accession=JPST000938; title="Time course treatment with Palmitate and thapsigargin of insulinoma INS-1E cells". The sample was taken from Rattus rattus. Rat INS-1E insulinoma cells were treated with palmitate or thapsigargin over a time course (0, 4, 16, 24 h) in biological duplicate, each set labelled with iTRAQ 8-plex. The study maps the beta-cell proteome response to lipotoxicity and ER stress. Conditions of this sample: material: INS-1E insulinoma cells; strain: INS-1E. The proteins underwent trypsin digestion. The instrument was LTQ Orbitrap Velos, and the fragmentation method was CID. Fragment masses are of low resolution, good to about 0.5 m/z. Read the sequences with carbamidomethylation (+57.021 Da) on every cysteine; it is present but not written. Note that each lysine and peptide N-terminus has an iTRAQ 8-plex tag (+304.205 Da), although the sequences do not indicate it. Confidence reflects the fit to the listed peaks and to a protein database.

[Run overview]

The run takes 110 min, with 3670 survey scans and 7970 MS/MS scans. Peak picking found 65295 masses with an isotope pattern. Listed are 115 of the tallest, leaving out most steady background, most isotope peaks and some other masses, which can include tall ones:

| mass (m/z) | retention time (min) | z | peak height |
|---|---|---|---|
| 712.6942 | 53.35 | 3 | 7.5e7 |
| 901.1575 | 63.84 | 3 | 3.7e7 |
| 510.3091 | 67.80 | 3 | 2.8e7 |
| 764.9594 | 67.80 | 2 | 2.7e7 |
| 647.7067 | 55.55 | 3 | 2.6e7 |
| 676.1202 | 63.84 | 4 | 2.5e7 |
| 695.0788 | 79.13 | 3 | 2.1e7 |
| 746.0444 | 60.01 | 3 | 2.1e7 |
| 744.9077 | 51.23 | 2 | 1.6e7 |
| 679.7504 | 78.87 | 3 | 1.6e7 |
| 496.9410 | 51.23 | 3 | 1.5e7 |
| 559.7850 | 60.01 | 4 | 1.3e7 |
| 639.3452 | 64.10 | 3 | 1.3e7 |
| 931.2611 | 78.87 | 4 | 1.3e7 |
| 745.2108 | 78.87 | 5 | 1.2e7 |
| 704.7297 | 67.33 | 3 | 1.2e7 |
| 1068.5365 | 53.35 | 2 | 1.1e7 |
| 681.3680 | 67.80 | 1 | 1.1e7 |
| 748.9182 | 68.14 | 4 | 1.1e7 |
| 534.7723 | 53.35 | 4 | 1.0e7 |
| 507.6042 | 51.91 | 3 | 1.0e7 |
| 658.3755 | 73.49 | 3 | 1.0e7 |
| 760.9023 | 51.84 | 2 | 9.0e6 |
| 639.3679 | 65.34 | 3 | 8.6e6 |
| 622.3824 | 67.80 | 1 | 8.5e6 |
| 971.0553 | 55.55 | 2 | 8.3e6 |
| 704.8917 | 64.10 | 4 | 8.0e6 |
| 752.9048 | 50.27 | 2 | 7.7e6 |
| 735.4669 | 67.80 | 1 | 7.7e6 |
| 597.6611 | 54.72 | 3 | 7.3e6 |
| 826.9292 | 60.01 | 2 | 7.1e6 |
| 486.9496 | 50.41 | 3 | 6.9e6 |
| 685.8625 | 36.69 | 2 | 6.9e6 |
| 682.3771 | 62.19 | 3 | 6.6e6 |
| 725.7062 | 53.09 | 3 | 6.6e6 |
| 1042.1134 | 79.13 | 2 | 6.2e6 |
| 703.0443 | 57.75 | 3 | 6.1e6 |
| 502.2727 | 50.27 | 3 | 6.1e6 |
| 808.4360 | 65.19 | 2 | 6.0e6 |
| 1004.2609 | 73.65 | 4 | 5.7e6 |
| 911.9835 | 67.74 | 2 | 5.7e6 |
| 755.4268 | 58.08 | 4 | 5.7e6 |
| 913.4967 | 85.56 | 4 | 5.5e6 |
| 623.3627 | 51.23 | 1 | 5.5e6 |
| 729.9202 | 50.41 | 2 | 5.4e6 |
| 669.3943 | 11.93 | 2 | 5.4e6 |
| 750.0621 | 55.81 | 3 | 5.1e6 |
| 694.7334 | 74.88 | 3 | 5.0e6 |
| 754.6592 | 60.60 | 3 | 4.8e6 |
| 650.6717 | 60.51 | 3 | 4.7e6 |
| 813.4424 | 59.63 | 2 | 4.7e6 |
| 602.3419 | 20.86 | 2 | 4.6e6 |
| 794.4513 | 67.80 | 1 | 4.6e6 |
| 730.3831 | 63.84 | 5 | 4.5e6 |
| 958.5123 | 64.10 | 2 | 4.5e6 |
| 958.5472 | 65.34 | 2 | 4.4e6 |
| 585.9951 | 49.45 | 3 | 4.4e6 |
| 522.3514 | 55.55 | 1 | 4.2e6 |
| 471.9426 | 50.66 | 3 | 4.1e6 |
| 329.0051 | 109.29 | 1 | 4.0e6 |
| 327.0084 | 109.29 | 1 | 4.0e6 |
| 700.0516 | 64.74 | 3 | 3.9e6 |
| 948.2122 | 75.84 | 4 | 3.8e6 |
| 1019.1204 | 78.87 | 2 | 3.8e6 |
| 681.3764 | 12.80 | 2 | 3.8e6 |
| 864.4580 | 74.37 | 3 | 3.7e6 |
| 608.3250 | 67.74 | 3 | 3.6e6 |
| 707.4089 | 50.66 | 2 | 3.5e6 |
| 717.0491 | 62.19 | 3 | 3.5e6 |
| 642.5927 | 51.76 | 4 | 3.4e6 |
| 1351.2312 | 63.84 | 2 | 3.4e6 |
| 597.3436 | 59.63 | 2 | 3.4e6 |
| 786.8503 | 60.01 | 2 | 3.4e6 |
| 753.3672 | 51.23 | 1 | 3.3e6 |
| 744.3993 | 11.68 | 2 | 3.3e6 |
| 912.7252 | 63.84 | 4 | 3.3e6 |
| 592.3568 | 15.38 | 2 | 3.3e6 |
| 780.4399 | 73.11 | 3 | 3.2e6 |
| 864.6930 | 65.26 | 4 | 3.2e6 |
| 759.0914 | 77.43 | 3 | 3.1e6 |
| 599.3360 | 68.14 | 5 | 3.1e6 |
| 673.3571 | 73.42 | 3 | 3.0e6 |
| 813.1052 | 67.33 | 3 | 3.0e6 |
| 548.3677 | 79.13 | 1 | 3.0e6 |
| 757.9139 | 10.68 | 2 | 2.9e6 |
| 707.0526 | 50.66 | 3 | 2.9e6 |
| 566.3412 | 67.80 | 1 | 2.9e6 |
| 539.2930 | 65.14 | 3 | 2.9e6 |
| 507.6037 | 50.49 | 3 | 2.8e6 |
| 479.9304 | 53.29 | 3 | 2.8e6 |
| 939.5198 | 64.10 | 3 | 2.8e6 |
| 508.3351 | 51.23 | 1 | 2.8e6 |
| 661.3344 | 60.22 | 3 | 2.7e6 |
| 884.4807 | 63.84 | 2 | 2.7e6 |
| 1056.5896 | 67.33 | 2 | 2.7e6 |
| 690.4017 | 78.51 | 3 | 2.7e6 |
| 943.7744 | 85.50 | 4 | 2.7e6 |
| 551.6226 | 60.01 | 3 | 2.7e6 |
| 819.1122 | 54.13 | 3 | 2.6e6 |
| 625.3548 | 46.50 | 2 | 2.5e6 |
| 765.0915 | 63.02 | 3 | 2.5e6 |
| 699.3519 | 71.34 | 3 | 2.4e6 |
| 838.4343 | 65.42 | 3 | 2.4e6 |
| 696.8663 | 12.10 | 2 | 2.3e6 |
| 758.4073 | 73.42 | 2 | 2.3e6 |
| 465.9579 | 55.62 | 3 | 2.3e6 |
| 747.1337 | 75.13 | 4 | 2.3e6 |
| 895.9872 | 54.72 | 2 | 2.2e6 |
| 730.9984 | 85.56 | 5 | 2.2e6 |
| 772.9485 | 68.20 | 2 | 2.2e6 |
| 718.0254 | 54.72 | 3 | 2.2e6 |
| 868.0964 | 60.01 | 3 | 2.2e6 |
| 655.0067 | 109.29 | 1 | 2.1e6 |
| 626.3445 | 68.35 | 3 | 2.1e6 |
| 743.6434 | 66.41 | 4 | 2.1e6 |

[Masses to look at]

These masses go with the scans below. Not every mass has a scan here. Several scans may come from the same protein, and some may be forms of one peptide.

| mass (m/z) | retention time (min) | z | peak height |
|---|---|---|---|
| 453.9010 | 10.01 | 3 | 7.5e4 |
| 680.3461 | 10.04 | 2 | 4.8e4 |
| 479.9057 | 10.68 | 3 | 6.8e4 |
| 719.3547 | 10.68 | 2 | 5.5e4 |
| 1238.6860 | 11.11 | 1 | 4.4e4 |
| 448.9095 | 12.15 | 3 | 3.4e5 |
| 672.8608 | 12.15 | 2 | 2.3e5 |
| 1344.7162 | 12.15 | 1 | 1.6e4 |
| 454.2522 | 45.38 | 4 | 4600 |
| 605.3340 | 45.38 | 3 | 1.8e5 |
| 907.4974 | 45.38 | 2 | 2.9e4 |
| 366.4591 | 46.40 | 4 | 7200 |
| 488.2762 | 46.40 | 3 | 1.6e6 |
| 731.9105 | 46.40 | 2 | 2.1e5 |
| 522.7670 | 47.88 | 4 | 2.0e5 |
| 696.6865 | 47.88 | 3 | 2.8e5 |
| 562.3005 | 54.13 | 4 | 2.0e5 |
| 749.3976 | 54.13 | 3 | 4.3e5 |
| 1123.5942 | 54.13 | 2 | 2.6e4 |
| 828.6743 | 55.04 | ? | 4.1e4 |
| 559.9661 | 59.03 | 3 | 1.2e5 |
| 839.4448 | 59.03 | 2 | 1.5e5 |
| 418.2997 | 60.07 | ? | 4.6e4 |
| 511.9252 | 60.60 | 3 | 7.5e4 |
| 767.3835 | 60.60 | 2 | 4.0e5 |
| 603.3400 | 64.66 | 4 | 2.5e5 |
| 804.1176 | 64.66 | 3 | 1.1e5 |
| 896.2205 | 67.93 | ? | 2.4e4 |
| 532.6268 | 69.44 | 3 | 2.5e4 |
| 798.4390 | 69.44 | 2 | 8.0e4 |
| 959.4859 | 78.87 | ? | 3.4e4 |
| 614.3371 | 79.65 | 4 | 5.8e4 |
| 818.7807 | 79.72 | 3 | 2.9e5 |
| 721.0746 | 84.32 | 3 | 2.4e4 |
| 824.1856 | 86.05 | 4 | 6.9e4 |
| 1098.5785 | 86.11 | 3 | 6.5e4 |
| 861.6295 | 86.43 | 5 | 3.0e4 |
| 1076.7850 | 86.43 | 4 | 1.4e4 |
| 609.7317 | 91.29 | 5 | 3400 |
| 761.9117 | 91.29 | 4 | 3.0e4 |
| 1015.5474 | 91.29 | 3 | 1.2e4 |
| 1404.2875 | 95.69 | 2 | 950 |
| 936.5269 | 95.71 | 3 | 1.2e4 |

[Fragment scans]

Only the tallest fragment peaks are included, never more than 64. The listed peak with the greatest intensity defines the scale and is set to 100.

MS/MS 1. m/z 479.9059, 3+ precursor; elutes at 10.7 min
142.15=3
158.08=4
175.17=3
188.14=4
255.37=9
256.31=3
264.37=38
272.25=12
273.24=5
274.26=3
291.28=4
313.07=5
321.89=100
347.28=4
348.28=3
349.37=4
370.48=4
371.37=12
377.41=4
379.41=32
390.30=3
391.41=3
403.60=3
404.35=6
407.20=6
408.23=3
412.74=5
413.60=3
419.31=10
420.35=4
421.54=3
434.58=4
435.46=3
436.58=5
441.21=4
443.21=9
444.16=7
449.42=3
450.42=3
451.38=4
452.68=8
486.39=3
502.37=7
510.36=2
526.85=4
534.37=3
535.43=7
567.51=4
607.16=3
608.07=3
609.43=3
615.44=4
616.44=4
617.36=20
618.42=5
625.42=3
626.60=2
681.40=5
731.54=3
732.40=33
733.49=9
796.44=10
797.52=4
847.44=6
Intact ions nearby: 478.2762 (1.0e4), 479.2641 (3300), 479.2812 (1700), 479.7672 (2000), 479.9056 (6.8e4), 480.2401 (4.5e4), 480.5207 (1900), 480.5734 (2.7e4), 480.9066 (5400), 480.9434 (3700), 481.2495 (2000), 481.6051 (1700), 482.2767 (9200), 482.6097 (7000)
Putative IDs:
  NM[Oxidation]DDDRVPR, probability 99%
Protein: Eukaryotic translation initiation factor 3 subunit A (Eif3a, Q1JU68, Rattus norvegicus)
Annotation:
321.89 → y5^2
264.37 → y4^2
379.41 → y6^2
371.37 → y3
272.25 → y2
796.44 → b4
419.31 → b1
681.40 → b3
420.35 → b1 iso1
797.52 → b4 iso1
175.17 → y1

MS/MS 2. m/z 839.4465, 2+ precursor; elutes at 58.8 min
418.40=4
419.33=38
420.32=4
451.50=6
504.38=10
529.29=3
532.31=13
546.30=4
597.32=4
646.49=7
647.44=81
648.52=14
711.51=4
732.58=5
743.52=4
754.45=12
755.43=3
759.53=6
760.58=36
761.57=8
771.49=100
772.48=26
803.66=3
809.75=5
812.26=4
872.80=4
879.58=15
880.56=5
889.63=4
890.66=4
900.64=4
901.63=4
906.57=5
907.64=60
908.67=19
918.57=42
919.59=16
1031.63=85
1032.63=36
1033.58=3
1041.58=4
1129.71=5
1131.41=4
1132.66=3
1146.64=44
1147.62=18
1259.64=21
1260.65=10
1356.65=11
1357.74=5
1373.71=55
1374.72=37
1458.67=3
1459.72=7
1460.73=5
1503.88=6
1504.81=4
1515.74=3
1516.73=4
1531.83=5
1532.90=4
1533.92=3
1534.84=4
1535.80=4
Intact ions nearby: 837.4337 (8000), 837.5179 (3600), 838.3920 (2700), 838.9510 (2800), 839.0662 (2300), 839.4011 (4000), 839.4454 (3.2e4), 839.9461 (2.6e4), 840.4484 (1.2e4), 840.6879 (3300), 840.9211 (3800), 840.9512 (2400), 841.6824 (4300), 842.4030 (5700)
Putative IDs:
  NIDLFPQNQER, probability 99%
Protein: Solute carrier family 12 member 7 (Slc12a7, Q5RK27, Rattus norvegicus)
Annotation:
771.49 → y6
1031.63 → y8
647.44 → b3
907.64 → b5
1146.64 → y9
918.57 → y7
419.33 → b1
1032.63 → y8 iso1
760.58 → b4
772.48 → y6 iso1
1259.64 → y10
908.67 → b5 iso1
1147.62 → y9 iso1
919.59 → y7 iso1
879.58 → a5
648.52 → b3 iso1
532.31 → b2
754.45 → y6-17
1356.65 → b9-18
1260.65 → y10 iso1
504.38 → a2
761.57 → b4 iso1
1503.88 → b10
732.58 → a4
420.32 → b1 iso1
1504.81 → b10 iso1
900.64 → y7-18
743.52 → b4-17
889.63 → b5-18
546.30 → y4
529.29 → y4-17
1132.66 → b7
755.43 → y6-17 iso1

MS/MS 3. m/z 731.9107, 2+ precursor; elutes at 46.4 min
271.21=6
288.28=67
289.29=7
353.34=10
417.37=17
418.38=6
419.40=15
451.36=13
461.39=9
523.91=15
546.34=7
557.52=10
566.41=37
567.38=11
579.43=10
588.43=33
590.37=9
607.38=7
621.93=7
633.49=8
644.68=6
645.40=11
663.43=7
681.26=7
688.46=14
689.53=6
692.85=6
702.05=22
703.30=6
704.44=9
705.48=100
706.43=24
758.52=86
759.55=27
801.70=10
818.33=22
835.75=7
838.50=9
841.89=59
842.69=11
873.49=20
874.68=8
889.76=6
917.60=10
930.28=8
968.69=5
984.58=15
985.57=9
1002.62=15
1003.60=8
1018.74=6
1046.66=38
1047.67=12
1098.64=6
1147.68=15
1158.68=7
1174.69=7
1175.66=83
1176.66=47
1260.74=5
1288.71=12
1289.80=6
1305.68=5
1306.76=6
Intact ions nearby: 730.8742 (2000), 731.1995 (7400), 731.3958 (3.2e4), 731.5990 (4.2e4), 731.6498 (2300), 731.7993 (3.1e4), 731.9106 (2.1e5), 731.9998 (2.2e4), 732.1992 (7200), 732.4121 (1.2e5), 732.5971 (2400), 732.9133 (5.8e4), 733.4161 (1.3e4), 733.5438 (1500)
Putative IDs:
  REDLVEEIR, probability 99%
Protein: Histidine--tRNA ligase, cytoplasmic (Hars1, Q4QQV4, Rattus norvegicus)
Annotation:
705.48 → b3
758.52 → y6
1175.66 → b7
288.28 → y2
1176.66 → b7 iso1
1046.66 → b6
588.43 → b7^2
759.55 → y6 iso1
706.43 → b3 iso1
873.49 → y7
417.37 → y3
523.91 → b6^2
1002.62 → y8
1147.68 → a7
984.58 → y8-18
688.46 → b3-17
1047.67 → b6 iso1
1288.71 → b8
645.40 → y5
917.60 → b5
461.39 → b1
590.37 → b2
1003.60 → y8 iso1
874.68 → y7 iso1
1158.68 → b7-17
546.34 → y4
1289.80 → b8 iso1
271.21 → y2-17
689.53 → b3-17 iso1
418.38 → y3 iso1
1018.74 → a6
1260.74 → a8

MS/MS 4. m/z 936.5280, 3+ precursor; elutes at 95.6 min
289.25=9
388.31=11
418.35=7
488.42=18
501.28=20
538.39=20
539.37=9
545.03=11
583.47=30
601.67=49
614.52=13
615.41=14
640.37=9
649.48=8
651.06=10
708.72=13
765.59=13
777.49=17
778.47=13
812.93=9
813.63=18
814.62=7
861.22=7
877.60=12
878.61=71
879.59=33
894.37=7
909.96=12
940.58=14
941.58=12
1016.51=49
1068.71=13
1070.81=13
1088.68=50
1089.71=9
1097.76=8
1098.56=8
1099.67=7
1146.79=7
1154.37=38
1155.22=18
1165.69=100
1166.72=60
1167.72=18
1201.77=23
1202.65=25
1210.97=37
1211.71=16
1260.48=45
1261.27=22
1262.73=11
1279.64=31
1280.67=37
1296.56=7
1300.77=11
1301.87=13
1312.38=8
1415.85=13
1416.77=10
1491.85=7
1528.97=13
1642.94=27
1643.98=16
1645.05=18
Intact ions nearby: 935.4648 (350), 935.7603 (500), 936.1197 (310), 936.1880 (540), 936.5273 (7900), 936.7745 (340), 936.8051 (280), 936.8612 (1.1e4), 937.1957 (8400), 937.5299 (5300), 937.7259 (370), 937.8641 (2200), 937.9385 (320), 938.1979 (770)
Putative IDs:
  IAM[Oxidation]LEPLIVDLNPQYYLLVNR, probability 99%
Protein: a variant or close relative of KIF-binding protein (Kifbp, Q4G074, Rattus norvegicus)
Annotation:
1165.69 → y9
878.61 → b5
1166.72 → y9 iso1
1088.68 → b7
601.67 → b8^2
1016.51 → b15^2
1260.48 → b19^2
1154.37 → b17^2
1210.97 → b18^2
879.59 → b5 iso1
1279.64 → y10
583.47 → y9^2
1642.94 → b12
1201.77 → b8
501.28 → y4
488.42 → b6^2
777.49 → y6
1643.98 → b12 iso1
940.58 → y7
614.52 → y5
1068.71 → y8
1528.97 → b11
708.72 → b10^2
1415.85 → b10
388.31 → y3
1262.73 → y10-17
1300.77 → b9
545.03 → b7^2
1416.77 → b10 iso1
651.06 → b9^2
289.25 → y2
640.37 → y10^2
1089.71 → b7 iso1
1097.76 → b16^2
418.35 → b1

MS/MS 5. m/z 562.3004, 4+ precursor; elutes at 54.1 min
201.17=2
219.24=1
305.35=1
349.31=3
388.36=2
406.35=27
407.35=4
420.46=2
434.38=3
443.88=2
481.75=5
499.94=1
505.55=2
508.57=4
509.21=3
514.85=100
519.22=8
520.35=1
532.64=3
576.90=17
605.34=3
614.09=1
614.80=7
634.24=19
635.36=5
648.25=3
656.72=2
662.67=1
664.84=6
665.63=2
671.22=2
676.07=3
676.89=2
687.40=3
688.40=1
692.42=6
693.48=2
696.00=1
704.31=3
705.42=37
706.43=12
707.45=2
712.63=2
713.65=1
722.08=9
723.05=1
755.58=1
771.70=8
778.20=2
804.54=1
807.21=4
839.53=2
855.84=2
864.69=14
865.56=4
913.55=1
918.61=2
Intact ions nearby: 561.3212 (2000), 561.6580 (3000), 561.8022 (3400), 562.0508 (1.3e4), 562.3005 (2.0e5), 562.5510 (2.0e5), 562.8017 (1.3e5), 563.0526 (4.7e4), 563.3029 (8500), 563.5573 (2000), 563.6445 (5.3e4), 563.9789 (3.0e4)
Putative IDs:
  EEEFGKNVADLGSSR, probability 99%
Protein: Protein transport protein sec16 (Sec16a, A0A8I5ZTA3, Rattus norvegicus)
Annotation:
705.42 → y7
406.35 → y4 or a1
634.24 → y6
864.69 → b10^2
706.43 → y7 iso1
722.08 → b7^2
771.70 → b8^2
519.22 → y5 or y12^3
692.42 → b3
635.36 → y6 iso1
807.21 → b9^2
687.40 → y7-18
434.38 → b1
676.07 → y10^2
349.31 → y3
778.20 → y12^2
693.48 → b3 iso1
688.40 → y7-18 iso1

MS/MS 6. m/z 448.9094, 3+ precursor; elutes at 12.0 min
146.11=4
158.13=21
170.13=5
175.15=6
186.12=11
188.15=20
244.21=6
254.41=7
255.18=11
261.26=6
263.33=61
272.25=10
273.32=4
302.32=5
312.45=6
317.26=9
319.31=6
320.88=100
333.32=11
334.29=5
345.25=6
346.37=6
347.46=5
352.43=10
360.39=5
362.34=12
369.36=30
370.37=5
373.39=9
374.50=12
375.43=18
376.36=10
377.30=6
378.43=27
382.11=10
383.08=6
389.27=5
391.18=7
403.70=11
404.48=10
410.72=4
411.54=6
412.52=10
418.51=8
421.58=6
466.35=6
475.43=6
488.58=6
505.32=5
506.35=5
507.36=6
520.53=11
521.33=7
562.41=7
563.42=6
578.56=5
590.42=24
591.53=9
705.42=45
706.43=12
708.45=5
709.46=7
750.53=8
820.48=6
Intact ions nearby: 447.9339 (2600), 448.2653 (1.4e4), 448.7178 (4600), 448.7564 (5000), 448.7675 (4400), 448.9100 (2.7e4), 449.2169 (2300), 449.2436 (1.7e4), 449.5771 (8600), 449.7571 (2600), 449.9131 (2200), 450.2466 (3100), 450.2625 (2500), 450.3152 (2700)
Putative IDs:
  GLDDDRPPR, probability 99%
Protein: Eukaryotic translation initiation factor 3 subunit A (Eif3a, Q1JU68, Rattus norvegicus)
Annotation:
320.88 → y5^2
263.33 → y4^2
705.42 → b4
369.36 → y3
378.43 → y6^2
590.42 → b3
158.13 → y1-17
706.43 → b4 iso1
362.34 → b1
255.18 → y2-17
272.25 → y2
591.53 → b3 iso1
562.41 → a3
175.15 → y1
475.43 → b2
820.48 → b5
370.37 → y3 iso1

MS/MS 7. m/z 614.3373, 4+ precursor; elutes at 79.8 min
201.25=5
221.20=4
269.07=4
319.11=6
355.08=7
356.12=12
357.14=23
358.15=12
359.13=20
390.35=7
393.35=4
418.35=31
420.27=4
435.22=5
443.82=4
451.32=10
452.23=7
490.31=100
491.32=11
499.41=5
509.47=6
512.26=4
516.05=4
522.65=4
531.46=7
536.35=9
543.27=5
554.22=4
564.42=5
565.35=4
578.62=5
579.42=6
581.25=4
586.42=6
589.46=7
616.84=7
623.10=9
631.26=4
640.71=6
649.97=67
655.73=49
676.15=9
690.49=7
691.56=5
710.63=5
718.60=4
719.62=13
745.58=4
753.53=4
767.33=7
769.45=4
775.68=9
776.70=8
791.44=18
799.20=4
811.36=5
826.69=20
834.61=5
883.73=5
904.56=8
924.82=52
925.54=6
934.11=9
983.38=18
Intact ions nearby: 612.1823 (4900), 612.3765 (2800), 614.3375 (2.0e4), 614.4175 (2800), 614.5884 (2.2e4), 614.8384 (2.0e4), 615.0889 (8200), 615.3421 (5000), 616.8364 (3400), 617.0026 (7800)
Putative IDs:
  DQGGELLSLRYDLTVPFAR, probability 99%
Protein: Histidine--tRNA ligase, cytoplasmic (Hars1, Q4QQV4, Rattus norvegicus)
Annotation:
490.31 → y4
826.69 → b12^2
983.38 → b15^2
791.44 → b5
719.62 → y12^2
491.32 → y4 iso1
451.32 → y11^3
676.15 → y11^2
904.56 → b6
690.49 → y6
589.46 → y5
393.35 → y3
420.27 → b1

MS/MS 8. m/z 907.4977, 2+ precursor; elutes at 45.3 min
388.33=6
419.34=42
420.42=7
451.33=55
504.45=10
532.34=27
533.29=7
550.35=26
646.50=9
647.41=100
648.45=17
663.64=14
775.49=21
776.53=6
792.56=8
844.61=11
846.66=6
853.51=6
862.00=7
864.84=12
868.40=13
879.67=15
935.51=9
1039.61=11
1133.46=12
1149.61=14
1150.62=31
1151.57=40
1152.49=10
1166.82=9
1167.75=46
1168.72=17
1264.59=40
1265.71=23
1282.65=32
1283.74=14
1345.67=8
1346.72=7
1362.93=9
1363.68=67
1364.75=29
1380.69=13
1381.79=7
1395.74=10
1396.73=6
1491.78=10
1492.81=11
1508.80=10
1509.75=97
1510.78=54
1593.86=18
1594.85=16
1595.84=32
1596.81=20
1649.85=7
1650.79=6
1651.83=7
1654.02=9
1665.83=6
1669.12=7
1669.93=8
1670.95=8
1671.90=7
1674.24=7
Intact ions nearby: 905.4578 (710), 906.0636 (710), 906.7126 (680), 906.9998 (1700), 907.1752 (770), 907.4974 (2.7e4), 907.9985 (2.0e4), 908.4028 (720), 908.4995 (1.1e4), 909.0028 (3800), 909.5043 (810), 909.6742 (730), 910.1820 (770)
Putative IDs:
  NIDQCSEIVK, probability 99%
Protein: DNA repair protein RAD50 (Rad50, Q9JIL8, Rattus norvegicus)
Annotation:
647.41 → b3
1363.68 → b9
451.33 → y1
1167.75 → y7
419.34 → b1
1264.59 → b8
1151.57 → b7
1282.65 → y8
1150.62 → y7-17
1364.75 → b9 iso1
532.34 → b2
550.35 → y2
775.49 → b4
1168.72 → y7 iso1
648.45 → b3 iso1
879.67 → y5
1283.74 → y8 iso1
663.64 → y3
1149.61 → y7-18
1133.46 → b7-18
1039.61 → y6
1395.74 → y9
1152.49 → b7 iso1
504.45 → a2
646.50 → y3-17
935.51 → b5
1345.67 → b9-18
792.56 → y4
420.42 → b1 iso1
533.29 → b2 iso1
776.53 → b4 iso1
1396.73 → y9 iso1

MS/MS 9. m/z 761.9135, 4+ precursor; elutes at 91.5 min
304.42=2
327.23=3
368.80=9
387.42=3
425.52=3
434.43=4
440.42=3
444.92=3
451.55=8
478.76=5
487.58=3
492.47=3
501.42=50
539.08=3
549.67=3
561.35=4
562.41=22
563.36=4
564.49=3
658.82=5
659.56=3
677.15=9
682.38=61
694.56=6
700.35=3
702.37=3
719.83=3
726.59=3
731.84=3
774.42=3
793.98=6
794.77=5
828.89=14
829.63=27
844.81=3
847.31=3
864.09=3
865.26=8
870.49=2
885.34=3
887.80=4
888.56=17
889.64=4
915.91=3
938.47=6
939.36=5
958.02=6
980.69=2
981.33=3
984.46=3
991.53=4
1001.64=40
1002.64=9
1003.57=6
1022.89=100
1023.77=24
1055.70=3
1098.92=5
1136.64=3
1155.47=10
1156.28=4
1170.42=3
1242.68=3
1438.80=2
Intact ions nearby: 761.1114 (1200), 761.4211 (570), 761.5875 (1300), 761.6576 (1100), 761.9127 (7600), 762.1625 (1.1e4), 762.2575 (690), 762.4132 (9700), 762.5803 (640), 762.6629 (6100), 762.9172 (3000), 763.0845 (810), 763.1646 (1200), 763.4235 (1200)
Putative IDs:
  EQPDNIPAFAAAYFENLLEKR, probability 99%
Protein: Sperm surface protein Sp17 (Spa17, A6KRK5, Rattus norvegicus)
Annotation:
1022.89 → y15^2
682.38 → y15^3
501.42 → b6^2
1001.64 → b6
829.63 → y11^2
562.41 → b2
888.56 → b5
828.89 → y19^3
1155.47 → b18^2
1002.64 → b6 iso1
677.15 → y8^2
368.80 → y3^2
694.56 → b10^2
793.98 → y10^2
889.64 → b5 iso1
434.43 → b1
563.36 → b2 iso1
774.42 → b4
659.56 → b3
870.49 → b5-18

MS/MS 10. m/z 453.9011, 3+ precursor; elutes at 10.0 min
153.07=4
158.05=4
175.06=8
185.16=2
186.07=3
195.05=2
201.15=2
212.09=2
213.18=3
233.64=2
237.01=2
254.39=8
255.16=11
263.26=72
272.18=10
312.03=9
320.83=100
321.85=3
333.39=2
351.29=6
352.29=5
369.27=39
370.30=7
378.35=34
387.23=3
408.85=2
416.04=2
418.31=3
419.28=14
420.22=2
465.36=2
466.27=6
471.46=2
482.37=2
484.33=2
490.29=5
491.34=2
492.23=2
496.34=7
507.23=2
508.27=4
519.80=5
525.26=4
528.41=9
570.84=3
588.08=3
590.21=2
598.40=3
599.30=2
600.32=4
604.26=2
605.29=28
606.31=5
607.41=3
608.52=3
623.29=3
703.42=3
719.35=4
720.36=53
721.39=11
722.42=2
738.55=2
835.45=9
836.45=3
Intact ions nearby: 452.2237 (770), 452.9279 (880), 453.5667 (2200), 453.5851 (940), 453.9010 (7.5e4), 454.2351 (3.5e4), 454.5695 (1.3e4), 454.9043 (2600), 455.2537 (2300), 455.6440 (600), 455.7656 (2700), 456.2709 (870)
Putative IDs:
  NADDDRPPR, probability 99%
Protein: Eukaryotic translation initiation factor 3 subunit A (Eif3a, Q1JU68, Rattus norvegicus)
Annotation:
320.83 → y5^2
263.26 → y4^2
720.36 → b4
369.27 → y3
378.35 → y6^2
605.29 → b3
419.28 → b1
255.16 → y2-17
721.39 → b4 iso1
272.18 → y2
835.45 → b5
312.03 → y5-18^2 or y5-17^2
175.06 → y1
496.34 → b6^2
370.30 → y3 iso1
490.29 → b2
606.31 → b3 iso1
525.26 → y4
836.45 → b5 iso1
420.22 → b1 iso1
491.34 → b2 iso1

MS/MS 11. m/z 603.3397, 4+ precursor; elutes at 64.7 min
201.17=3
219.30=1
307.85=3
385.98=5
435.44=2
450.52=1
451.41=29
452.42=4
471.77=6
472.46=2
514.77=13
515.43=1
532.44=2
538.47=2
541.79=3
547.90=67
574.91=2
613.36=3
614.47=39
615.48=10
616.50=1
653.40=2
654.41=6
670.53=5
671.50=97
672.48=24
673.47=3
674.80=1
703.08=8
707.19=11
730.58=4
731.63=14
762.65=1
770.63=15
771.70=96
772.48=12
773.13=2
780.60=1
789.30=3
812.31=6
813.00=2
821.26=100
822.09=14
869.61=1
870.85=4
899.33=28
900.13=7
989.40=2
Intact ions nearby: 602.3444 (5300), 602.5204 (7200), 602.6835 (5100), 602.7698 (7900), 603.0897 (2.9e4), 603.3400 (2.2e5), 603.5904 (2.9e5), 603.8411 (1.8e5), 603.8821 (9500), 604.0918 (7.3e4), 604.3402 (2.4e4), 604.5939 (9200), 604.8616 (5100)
Putative IDs:
  ETPRVEPDLAEVVGYK, probability 99%
Protein: Acyl-coenzyme A diphosphatase NUDT19 (Nudt19, Q6AYD9, Rattus norvegicus)
Annotation:
821.26 → b12^2
671.50 → y3
771.70 → b11^2
614.47 → y2
451.41 → y1
899.33 → b14^2
672.48 → y3 iso1
770.63 → y4
707.19 → b10^2
615.48 → y2 iso1
452.42 → y1 iso1
870.85 → b13^2
307.85 → y2^2
653.40 → y3-18

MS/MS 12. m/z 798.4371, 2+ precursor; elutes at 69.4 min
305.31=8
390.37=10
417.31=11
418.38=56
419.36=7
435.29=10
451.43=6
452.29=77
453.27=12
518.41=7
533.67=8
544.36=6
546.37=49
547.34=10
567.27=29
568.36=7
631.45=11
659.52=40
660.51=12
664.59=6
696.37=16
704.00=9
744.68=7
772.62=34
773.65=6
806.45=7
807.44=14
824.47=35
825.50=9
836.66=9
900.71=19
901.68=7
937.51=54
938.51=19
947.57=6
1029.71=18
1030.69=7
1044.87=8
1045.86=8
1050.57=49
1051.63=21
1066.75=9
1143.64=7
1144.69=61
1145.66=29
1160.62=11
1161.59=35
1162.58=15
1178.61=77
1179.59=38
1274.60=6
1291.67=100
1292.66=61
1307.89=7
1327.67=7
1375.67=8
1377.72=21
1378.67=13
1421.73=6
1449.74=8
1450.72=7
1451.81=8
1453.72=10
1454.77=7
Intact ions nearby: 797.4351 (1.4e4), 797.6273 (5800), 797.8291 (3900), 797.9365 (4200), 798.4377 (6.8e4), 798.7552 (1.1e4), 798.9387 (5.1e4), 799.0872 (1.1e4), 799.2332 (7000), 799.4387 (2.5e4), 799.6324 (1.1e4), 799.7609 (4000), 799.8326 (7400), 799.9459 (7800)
Putative IDs:
  LQLLQEDYNR, probability 99%
Protein: Rho guanine nucleotide exchange factor 12 (Arhgef12, Q5BMA6, Rattus norvegicus)
Annotation:
452.29 → y3
1178.61 → y9
1144.69 → b7
418.38 → b1
937.51 → y7
546.37 → b2
1050.57 → y8
659.52 → b3
1179.59 → y9 iso1
1161.59 → y9-17
824.47 → y6
772.62 → b4
567.27 → y4
1145.66 → b7 iso1
1051.63 → y8 iso1
938.51 → y7 iso1
900.71 → b5
1029.71 → b6
696.37 → y5
1162.58 → y9-17 iso1
807.44 → y6-17
453.27 → y3 iso1
660.51 → b3 iso1
1160.62 → y9-18
631.45 → a3
435.29 → y3-17
547.34 → b2 iso1
390.37 → a1
825.50 → y6 iso1
568.36 → y4 iso1
806.45 → y6-18
1030.69 → b6 iso1
901.68 → b5 iso1
744.68 → a4
419.36 → b1 iso1
518.41 → a2
1307.89 → b8
1421.73 → b9
773.65 → b4 iso1

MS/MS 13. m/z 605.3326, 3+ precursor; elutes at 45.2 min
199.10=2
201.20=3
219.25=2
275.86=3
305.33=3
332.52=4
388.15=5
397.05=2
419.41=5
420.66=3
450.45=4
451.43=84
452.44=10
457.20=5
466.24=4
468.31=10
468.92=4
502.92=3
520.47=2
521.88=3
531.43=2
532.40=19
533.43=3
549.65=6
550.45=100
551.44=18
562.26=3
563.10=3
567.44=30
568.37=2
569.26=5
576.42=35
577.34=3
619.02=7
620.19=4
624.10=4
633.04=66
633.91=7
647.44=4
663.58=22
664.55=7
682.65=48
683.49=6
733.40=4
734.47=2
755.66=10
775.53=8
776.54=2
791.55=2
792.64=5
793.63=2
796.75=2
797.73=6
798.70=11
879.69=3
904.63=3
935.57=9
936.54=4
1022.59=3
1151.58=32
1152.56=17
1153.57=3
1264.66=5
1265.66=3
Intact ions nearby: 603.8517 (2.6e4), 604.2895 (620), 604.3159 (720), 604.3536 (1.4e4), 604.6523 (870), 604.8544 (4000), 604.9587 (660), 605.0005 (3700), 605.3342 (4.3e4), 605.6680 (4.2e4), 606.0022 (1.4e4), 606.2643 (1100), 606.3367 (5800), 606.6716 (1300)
The same neutral mass as scan 8, at another charge and at about the same time. The peaks in common include that scan's b5, b7, b8, y1, y2, y3, y4 and y5.
Putative IDs:
  NIDQCSEIVK, probability 99%
Protein: DNA repair protein RAD50 (Rad50, Q9JIL8, Rattus norvegicus)
Annotation:
550.45 → y2
451.43 → y1
633.04 → b8^2
682.65 → b9^2
576.42 → b7^2
1151.58 → b7
567.44 → b7-18^2
663.58 → y3
532.40 → b2
551.44 → y2 iso1
1152.56 → b7 iso1
468.31 → b5^2
452.44 → y1 iso1
935.57 → b5
664.55 → y3 iso1
1264.66 → b8
419.41 → b1
792.64 → y4
647.44 → b3
936.54 → b5 iso1
275.86 → y2^2
1022.59 → b6
879.69 → y5
1265.66 → b8 iso1
520.47 → y6^2
793.63 → y4 iso1

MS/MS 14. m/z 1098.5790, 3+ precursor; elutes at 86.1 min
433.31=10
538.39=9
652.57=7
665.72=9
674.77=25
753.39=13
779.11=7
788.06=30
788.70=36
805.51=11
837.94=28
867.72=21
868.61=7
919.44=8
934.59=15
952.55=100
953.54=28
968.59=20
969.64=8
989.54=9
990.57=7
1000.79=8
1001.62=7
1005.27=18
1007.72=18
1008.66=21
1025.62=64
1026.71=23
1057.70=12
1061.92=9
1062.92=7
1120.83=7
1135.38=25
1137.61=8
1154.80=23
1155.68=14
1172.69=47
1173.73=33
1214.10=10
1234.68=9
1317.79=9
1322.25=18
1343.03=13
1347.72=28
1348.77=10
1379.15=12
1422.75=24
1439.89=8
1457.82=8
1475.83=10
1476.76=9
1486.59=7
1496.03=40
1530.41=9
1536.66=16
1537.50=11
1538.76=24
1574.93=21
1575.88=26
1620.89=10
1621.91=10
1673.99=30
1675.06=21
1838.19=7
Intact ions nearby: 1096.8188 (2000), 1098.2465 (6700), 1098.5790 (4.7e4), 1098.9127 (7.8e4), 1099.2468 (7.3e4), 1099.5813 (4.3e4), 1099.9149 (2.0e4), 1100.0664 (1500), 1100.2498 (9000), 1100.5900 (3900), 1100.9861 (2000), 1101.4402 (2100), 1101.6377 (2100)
Putative IDs:
  QAAETFPANIQVVYDGLFGTNTNSK, probability 99%
Protein: Proteasome adapter and scaffold protein ECM29 (Ecpas, A0A8I6AH81, Rattus norvegicus)
Annotation:
952.55 → b6
1025.62 → y7
1172.69 → y8
1173.73 → y8 iso1
1673.99 → b13
788.06 → b12^2
1347.72 → b10
953.54 → b6 iso1
837.94 → b13^2
1575.88 → b12 iso1
1135.38 → b18^2
1026.71 → y7 iso1
1008.66 → y7-17
1574.93 → b12
1675.06 → b13 iso1
968.59 → y6
1005.27 → b16^2
934.59 → b6-18
753.39 → y4
1379.15 → b23^2
805.51 → b5
433.31 → b1
1620.89 → y12
1348.77 → b10 iso1
1214.10 → b20^2
1475.83 → b11
1621.91 → y12 iso1
1476.76 → b11 iso1
538.39 → y2
1061.92 → b17^2
1234.68 → b9
969.64 → y6 iso1
919.44 → b14^2
1439.89 → y11-18
779.11 → b12-18^2
1120.83 → b8
652.57 → y3

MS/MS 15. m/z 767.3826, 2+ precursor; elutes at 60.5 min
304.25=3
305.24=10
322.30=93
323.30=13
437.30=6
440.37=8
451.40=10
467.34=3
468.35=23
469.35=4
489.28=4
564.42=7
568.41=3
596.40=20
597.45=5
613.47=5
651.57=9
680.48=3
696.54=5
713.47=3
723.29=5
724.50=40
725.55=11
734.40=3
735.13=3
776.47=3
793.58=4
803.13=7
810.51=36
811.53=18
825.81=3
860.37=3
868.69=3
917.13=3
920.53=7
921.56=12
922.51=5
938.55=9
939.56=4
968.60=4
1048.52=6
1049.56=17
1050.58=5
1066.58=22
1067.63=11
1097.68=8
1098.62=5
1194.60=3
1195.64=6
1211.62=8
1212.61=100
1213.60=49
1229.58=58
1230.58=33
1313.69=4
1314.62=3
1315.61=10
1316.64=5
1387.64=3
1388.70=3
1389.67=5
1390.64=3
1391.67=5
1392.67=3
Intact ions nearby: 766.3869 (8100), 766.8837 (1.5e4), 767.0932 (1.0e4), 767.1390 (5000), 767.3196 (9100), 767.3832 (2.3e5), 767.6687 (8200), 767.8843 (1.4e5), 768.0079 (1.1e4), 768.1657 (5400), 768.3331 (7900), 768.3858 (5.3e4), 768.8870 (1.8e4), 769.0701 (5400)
Putative IDs:
  YQQPFEDFR, probability 99%
Protein: 1-phosphatidylinositol 4,5-bisphosphate phosphodiesterase gamma-1 (Plcg1, P10686, Rattus norvegicus)
Annotation:
1212.61 → b7
322.30 → y2
1213.60 → b7 iso1
724.50 → b3
810.51 → y6
468.35 → b1
1066.58 → y8
596.40 → b2
811.53 → y6 iso1
1049.56 → y8-17
921.56 → y7-17
1067.63 → y8 iso1
725.55 → b3 iso1
305.24 → y2-17
938.55 → y7
1097.68 → b6
440.37 → a1
920.53 → y7-18
437.30 → y3
1048.52 → y8-18
1195.64 → b7-17
696.54 → a3
1050.58 → y8-17 iso1
597.45 → b2 iso1
1098.62 → b6 iso1
922.51 → y7-17 iso1
939.56 → y7 iso1
968.60 → b5
469.35 → b1 iso1
568.41 → a2
1194.60 → b7-18
713.47 → y5
304.25 → y2-18

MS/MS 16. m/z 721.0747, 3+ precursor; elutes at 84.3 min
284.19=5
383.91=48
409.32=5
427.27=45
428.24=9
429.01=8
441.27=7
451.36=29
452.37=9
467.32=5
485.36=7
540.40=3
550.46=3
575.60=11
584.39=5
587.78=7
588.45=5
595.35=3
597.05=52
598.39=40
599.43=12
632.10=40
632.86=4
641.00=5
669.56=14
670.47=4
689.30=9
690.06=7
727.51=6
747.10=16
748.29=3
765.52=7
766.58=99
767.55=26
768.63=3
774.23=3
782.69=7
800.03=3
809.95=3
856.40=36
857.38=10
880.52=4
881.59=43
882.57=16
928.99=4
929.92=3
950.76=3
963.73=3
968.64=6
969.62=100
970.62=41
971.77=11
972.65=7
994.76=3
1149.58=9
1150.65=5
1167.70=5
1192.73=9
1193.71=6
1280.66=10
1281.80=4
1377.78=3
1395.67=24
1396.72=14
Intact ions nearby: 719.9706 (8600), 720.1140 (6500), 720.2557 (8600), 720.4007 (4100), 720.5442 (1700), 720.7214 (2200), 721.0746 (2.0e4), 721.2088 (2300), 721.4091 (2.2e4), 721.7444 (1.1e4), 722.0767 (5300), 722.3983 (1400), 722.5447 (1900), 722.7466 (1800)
Putative IDs:
  FFQELPTLDPAFK, probability 99%
Protein: Pyridoxal-dependent decarboxylase domain-containing protein 1 (Pdxdc1, A0A1W2Q6L1, Rattus norvegicus)
Annotation:
969.62 → b5
766.58 → y4
597.05 → y8^2
383.91 → y4^2
881.59 → y5
970.62 → b5 iso1
632.10 → b8-18^2
598.39 → y2
856.40 → b4 or b12^2
451.36 → y1
767.55 → y4 iso1
1395.67 → b9
747.10 → b10^2
882.57 → y5 iso1
669.56 → y3
1396.72 → b9 iso1
575.60 → b7-18^2
1280.66 → b8
1149.58 → b7-18
689.30 → b9-18^2
1192.73 → y8
441.27 → y5^2
727.51 → b3
1193.71 → y8 iso1
641.00 → b8^2
584.39 → b7^2
1167.70 → b7
670.47 → y3 iso1
1281.80 → b8 iso1
1377.78 → b9-18
994.76 → y6

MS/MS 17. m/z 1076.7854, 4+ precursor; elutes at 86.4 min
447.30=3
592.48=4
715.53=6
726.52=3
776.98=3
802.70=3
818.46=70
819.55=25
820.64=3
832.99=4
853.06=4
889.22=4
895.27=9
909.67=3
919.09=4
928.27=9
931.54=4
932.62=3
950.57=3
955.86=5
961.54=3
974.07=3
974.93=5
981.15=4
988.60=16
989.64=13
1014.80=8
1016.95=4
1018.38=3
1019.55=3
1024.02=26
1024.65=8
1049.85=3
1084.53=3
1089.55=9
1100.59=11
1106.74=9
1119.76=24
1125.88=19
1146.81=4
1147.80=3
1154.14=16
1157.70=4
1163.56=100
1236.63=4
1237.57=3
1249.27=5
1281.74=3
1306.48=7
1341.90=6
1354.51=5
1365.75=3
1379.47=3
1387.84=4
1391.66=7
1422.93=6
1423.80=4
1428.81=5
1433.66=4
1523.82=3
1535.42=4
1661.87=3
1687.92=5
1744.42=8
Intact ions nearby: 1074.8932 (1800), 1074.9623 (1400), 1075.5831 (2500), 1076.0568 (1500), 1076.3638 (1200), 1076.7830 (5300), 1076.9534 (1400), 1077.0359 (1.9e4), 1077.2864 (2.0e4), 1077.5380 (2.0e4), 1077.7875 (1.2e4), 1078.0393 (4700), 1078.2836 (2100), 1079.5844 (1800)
Putative IDs:
  ERPEISLPSDFEHTIHVGFDAVTGEFTGIPEQW[Dioxidation]AR, probability 85%
Protein: Serine/threonine-protein kinase PAK 3 (Pak3, Q62829, Rattus norvegicus)
Annotation:
818.46 → y6
819.55 → y6 iso1
988.60 → y8
989.64 → y8 iso1
928.27 → b22^3
1089.55 → y9
895.27 → b21^3
1306.48 → b20^2
1422.93 → y12
1341.90 → b21^2
1428.81 → b10
931.54 → y7
1236.63 → y10
592.48 → y4
853.06 → b12^2
1146.81 → b17^2
1423.80 → y12 iso1
1523.82 → y13
932.62 → y7 iso1
1237.57 → y10 iso1
447.30 → y3-17
1365.75 → y11

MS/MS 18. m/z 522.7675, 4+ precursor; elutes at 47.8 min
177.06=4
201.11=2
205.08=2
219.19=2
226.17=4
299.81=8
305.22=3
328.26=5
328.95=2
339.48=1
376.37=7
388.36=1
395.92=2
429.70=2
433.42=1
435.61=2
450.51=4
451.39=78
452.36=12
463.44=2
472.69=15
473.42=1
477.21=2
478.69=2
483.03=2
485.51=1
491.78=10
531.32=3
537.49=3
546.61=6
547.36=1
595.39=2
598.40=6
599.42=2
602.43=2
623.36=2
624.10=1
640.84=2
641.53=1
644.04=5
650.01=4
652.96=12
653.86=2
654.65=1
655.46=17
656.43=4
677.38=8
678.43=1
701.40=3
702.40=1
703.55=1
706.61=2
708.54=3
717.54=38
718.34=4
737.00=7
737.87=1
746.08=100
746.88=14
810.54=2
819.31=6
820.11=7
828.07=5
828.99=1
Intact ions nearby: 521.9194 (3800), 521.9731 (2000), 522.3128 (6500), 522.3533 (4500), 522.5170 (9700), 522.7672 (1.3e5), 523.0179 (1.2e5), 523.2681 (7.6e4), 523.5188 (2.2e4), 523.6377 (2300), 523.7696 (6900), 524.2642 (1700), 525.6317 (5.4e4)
Putative IDs:
  AEGDIEHM[Oxidation]TEGFK, probability 99%
Protein: Ataxin-10 (Atxn10, Q9ER24, Rattus norvegicus)
Annotation:
746.08 → b11^2
451.39 → y1
717.54 → b10^2
655.46 → y3
652.96 → b9^2
452.36 → y1 iso1
677.38 → b4
299.81 → y2^2
376.37 → b1
598.40 → y2
328.26 → y3^2
656.43 → y3 iso1
650.01 → y8^2
226.17 → y1^2
602.43 → b8^2
599.42 → y2 iso1
678.43 → b4 iso1

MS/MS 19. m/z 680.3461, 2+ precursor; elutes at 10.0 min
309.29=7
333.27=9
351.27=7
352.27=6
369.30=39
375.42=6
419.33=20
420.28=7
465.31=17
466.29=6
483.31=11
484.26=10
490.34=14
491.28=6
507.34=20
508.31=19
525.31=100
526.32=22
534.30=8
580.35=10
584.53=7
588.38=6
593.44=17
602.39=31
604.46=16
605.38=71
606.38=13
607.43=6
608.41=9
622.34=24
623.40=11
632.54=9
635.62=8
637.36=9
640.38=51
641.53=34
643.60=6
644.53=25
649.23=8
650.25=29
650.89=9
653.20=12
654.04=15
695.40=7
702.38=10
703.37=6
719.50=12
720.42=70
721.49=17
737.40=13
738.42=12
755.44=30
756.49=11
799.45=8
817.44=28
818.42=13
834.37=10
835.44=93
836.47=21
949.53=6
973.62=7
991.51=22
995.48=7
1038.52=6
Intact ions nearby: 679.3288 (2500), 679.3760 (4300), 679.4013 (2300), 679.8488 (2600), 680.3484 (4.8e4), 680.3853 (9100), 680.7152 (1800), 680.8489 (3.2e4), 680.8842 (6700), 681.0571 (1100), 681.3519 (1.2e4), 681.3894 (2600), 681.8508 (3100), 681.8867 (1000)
Same neutral mass as scan 10, at another charge and at about the same time. The peaks in common include scan 10's b1, b2, b3, b4, b5, y3 and y4.
Putative IDs:
  NADDDRPPR, probability 99%
Protein: Eukaryotic translation initiation factor 3 subunit A (Eif3a, Q1JU68, Rattus norvegicus)
Annotation:
525.31 → y4
835.44 → b5
605.38 → b3
720.42 → b4
640.38 → y5
369.30 → y3
755.44 → y6
817.44 → b5-18
526.32 → y4 iso1
991.51 → b6
836.47 → b5 iso1
419.33 → b1
721.49 → b4 iso1
490.34 → b2
737.40 → y6-18
606.38 → b3 iso1
756.49 → y6 iso1
702.38 → b4-18
420.28 → b1 iso1
351.27 → y3-18
973.62 → b6-18
491.28 → b2 iso1
588.38 → b3-17

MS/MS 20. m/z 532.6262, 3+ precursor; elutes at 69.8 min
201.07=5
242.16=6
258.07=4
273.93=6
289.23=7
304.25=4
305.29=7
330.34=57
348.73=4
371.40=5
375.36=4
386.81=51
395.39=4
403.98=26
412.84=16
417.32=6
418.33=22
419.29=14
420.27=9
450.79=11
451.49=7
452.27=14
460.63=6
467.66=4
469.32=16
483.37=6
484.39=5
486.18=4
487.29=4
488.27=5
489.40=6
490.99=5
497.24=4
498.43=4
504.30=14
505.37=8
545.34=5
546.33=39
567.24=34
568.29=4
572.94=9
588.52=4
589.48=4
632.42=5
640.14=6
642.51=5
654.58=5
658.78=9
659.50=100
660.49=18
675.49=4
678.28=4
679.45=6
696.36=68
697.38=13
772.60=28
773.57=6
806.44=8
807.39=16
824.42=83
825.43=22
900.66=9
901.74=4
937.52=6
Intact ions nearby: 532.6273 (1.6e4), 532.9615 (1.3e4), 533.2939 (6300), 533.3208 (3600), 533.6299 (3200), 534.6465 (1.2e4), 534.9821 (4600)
Same neutral mass as scan 12, in a different charge state and at about the same time. The peaks in common include scan 12's b3, b4, b5, y3, y4, y5, y6 and y7.
Putative IDs:
  LQLLQEDYNR, probability 99%
Protein: Rho guanine nucleotide exchange factor 12 (Arhgef12, Q5BMA6, Rattus norvegicus)
Annotation:
659.50 → b3
824.42 → y6
696.36 → y5
330.34 → b3^2
386.81 → b4^2
546.33 → b2
567.24 → y4
772.60 → b4
403.98 → y6-18^2
825.43 → y6 iso1
418.33 → b1
660.49 → b3 iso1
412.84 → y6^2
807.39 → y6-17
469.32 → y7^2
452.27 → y3
697.38 → y5 iso1
450.79 → b5^2
572.94 → b7^2
900.66 → b5
806.44 → y6-18
289.23 → y2
937.52 → y7
773.57 → b4 iso1
642.51 → b3-17
901.74 → b5 iso1
568.29 → y4 iso1
348.73 → y5^2

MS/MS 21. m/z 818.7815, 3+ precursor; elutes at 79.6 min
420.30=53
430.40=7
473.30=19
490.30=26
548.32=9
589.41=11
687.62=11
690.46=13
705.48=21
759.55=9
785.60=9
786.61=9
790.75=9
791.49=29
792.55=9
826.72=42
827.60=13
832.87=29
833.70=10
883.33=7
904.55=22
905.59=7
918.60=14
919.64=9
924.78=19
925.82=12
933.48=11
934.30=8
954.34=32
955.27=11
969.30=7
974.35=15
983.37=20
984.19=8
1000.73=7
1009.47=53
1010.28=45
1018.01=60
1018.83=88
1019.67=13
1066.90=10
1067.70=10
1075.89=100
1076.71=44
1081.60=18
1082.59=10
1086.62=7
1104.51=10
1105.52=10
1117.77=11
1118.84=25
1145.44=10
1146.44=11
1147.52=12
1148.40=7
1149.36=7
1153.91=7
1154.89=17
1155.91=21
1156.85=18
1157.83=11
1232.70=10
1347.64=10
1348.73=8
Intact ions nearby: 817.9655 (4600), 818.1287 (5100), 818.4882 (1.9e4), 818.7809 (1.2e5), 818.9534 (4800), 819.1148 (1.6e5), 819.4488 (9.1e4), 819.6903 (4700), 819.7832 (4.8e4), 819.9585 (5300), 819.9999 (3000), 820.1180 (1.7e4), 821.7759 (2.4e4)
The same neutral mass as scan 7, at another charge and at about the same time. The peaks in common include scan 7's b1, b5, b6, b12^2, b15^2, y4, y5 and y6.
Putative IDs:
  DQGGELLSLRYDLTVPFAR, probability 99%
Protein: Histidine--tRNA ligase, cytoplasmic (Hars1, Q4QQV4, Rattus norvegicus)
Annotation:
1018.01 → y18^2
420.30 → b1
826.72 → b12^2
954.34 → y17^2
832.87 → y14^2
791.49 → b5
490.30 → y4
904.55 → b6
983.37 → b15^2
473.30 → y4-17
924.78 → b14-18^2
1081.60 → y9
918.60 → y8
690.46 → y6
933.48 → b14^2
589.41 → y5
687.62 → b10^2
1082.59 → y9 iso1
548.32 → b2
919.64 → y8 iso1
792.55 → b5 iso1
883.33 → b13^2
1000.73 → b7-17
905.59 → b6 iso1
1086.62 → b8-18

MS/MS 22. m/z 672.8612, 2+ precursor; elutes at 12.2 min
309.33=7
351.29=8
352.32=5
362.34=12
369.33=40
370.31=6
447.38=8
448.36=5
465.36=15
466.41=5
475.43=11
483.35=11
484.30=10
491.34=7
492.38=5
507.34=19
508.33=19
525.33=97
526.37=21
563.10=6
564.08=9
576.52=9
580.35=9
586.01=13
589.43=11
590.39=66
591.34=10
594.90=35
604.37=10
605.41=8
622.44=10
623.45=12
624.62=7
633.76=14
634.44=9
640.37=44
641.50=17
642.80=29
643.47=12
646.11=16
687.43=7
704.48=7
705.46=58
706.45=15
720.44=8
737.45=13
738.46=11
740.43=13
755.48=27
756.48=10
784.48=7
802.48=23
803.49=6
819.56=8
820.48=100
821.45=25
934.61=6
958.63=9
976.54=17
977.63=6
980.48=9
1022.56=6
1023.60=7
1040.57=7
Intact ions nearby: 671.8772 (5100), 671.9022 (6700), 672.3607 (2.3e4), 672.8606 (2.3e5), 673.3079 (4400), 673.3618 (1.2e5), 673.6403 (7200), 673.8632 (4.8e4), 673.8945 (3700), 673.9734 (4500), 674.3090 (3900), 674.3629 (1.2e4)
The same neutral mass as scan 6, at another charge and at about the same time. Recurring here: scan 6's b1, b2, b3, b4, b5 and y3.
Putative IDs:
  GLDDDRPPR, probability 99%
Protein: Eukaryotic translation initiation factor 3 subunit A (Eif3a, Q1JU68, Rattus norvegicus)
Annotation:
820.48 → b5
525.33 → y4
590.39 → b3
705.46 → b4
640.37 → y5
369.33 → y3
755.48 → y6
821.45 → b5 iso1
802.48 → b5-18
526.37 → y4 iso1
508.33 → y4-17
641.50 → y5 iso1
976.54 → b6
706.45 → b4 iso1
586.01 → b8^2
737.45 → y6-18
362.34 → b1
475.43 → b2
591.34 → b3 iso1
756.48 → y6 iso1
622.44 → y5-18
958.63 → b6-18
351.29 → y3-18
447.38 → a2
687.43 → b4-18
370.31 → y3 iso1
803.49 → b5-18 iso1
977.63 → b6 iso1

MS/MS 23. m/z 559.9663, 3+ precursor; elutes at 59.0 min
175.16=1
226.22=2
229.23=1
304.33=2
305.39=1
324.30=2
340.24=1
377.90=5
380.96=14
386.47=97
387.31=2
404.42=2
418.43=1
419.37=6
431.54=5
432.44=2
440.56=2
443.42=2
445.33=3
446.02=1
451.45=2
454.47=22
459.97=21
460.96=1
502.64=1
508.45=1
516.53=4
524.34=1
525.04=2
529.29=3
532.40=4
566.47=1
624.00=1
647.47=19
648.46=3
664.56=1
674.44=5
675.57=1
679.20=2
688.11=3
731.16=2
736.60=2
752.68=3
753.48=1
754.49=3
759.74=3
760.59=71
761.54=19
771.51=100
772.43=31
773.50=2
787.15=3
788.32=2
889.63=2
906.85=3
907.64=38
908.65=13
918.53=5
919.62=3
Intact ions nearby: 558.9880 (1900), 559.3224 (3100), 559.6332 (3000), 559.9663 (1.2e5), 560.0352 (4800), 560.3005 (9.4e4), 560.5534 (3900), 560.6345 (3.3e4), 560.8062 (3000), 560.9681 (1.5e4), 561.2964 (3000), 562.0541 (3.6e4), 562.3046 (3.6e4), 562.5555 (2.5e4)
Same neutral mass as scan 2, at another charge and at about the same time. Shared peaks include that scan's b1, b2, b3, b4, b5, y6 and y7.
Putative IDs:
  NIDLFPQNQER, probability 99%
Protein: Solute carrier family 12 member 7 (Slc12a7, Q5RK27, Rattus norvegicus)
Annotation:
771.51 → y6
386.47 → y6^2
760.59 → b4
907.64 → b5
772.43 → y6 iso1
454.47 → b5^2
459.97 → y7^2
761.54 → b4 iso1
647.47 → b3
380.96 → b4^2
908.65 → b5 iso1
419.37 → b1
918.53 → y7
674.44 → y5
532.40 → b2
516.53 → y8^2
754.49 → y6-17
752.68 → b10^2
648.46 → b3 iso1
445.33 → b5-18^2
688.11 → b9^2
919.62 → y7 iso1
529.29 → y4-17
675.57 → y5 iso1

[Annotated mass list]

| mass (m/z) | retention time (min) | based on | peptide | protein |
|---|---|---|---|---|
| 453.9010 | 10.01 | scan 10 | NADDDRPPR | Eif3a |
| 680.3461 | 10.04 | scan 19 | NADDDRPPR | Eif3a |
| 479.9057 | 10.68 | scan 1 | NM[Oxidation]DDDRVPR | Eif3a |
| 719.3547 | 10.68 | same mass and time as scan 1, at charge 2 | NM[Oxidation]DDDRVPR | Eif3a |
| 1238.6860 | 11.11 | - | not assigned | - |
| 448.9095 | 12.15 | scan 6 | GLDDDRPPR | Eif3a |
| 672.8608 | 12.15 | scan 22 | GLDDDRPPR | Eif3a |
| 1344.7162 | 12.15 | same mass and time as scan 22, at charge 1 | GLDDDRPPR | Eif3a |
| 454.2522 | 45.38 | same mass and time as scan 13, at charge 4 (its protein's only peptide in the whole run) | NIDQCSEIVK | Rad50 (rests on one peptide) |
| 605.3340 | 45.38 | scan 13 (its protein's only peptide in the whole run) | NIDQCSEIVK | Rad50 (rests on one peptide) |
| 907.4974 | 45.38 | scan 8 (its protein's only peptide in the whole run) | NIDQCSEIVK | Rad50 (rests on one peptide) |
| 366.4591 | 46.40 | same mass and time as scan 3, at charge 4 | REDLVEEIR | Hars1 |
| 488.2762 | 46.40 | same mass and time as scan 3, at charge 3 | REDLVEEIR | Hars1 |
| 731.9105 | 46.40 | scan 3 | REDLVEEIR | Hars1 |
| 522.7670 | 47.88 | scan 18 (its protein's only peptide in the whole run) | AEGDIEHM[Oxidation]TEGFK | Atxn10 (rests on one peptide) |
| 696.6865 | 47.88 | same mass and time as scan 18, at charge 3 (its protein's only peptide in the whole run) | AEGDIEHM[Oxidation]TEGFK | Atxn10 (rests on one peptide) |
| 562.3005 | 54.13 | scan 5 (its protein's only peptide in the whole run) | EEEFGKNVADLGSSR | Sec16a (rests on one peptide) |
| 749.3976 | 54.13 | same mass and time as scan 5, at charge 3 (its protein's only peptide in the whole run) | EEEFGKNVADLGSSR | Sec16a (rests on one peptide) |
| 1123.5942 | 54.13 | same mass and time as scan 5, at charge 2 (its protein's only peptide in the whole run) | EEEFGKNVADLGSSR | Sec16a (rests on one peptide) |
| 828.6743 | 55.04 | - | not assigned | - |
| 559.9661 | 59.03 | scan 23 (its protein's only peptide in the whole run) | NIDLFPQNQER | Slc12a7 (rests on one peptide) |
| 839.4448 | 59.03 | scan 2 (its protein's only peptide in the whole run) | NIDLFPQNQER | Slc12a7 (rests on one peptide) |
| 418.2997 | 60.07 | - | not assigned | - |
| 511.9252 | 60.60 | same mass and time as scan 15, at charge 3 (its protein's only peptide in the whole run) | YQQPFEDFR | Plcg1 (rests on one peptide) |
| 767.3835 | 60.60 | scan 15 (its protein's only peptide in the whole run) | YQQPFEDFR | Plcg1 (rests on one peptide) |
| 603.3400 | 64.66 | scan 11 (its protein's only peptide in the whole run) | ETPRVEPDLAEVVGYK | Nudt19 (rests on one peptide) |
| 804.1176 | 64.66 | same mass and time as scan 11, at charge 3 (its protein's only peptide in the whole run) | ETPRVEPDLAEVVGYK | Nudt19 (rests on one peptide) |
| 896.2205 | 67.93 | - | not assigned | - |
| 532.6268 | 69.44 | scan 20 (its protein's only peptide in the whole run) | LQLLQEDYNR | Arhgef12 (rests on one peptide) |
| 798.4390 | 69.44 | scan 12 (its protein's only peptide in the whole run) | LQLLQEDYNR | Arhgef12 (rests on one peptide) |
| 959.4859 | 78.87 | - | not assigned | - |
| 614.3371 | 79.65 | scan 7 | DQGGELLSLRYDLTVPFAR | Hars1 |
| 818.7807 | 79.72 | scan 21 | DQGGELLSLRYDLTVPFAR | Hars1 |
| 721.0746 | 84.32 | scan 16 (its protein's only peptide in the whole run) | FFQELPTLDPAFK | Pdxdc1 (rests on one peptide) |
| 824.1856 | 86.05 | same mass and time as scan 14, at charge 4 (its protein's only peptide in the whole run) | QAAETFPANIQVVYDGLFGTNTNSK | Ecpas (rests on one peptide) |
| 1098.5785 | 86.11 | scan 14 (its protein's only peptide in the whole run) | QAAETFPANIQVVYDGLFGTNTNSK | Ecpas (rests on one peptide) |
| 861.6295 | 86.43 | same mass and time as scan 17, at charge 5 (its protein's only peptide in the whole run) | ERPEISLPSDFEHTIHVGFDAVTGEFTGIPEQW[Dioxidation]AR | Pak3 (rests on one peptide) |
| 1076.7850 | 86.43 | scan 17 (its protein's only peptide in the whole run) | ERPEISLPSDFEHTIHVGFDAVTGEFTGIPEQW[Dioxidation]AR | Pak3 (rests on one peptide) |
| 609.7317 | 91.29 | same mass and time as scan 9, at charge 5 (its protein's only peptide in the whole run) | EQPDNIPAFAAAYFENLLEKR | Spa17 (rests on one peptide) |
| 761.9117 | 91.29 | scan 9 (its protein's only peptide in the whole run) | EQPDNIPAFAAAYFENLLEKR | Spa17 (rests on one peptide) |
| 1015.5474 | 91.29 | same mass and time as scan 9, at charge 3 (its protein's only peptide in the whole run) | EQPDNIPAFAAAYFENLLEKR | Spa17 (rests on one peptide) |
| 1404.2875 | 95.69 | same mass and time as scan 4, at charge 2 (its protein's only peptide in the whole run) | IAM[Oxidation]LEPLIVDLNPQYYLLVNR | a variant or close relative of Kifbp (rests on one peptide) |
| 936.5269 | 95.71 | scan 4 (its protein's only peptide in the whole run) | IAM[Oxidation]LEPLIVDLNPQYYLLVNR | a variant or close relative of Kifbp (rests on one peptide) |

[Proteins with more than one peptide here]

- Scans 1, 6, 10, 19 and 22: 3 peptides of Eukaryotic translation initiation factor 3 subunit A (Eif3a, Q1JU68, Rattus norvegicus). These scans cover residues 991-999, 1021-1029 and 1122-1130 of its 1354 residues.
- Scans 3, 7 and 21: 2 peptides of Histidine--tRNA ligase, cytoplasmic (Hars1, Q4QQV4, Rattus norvegicus). These scans cover residues 119-137 and 491-499 of its 508 residues.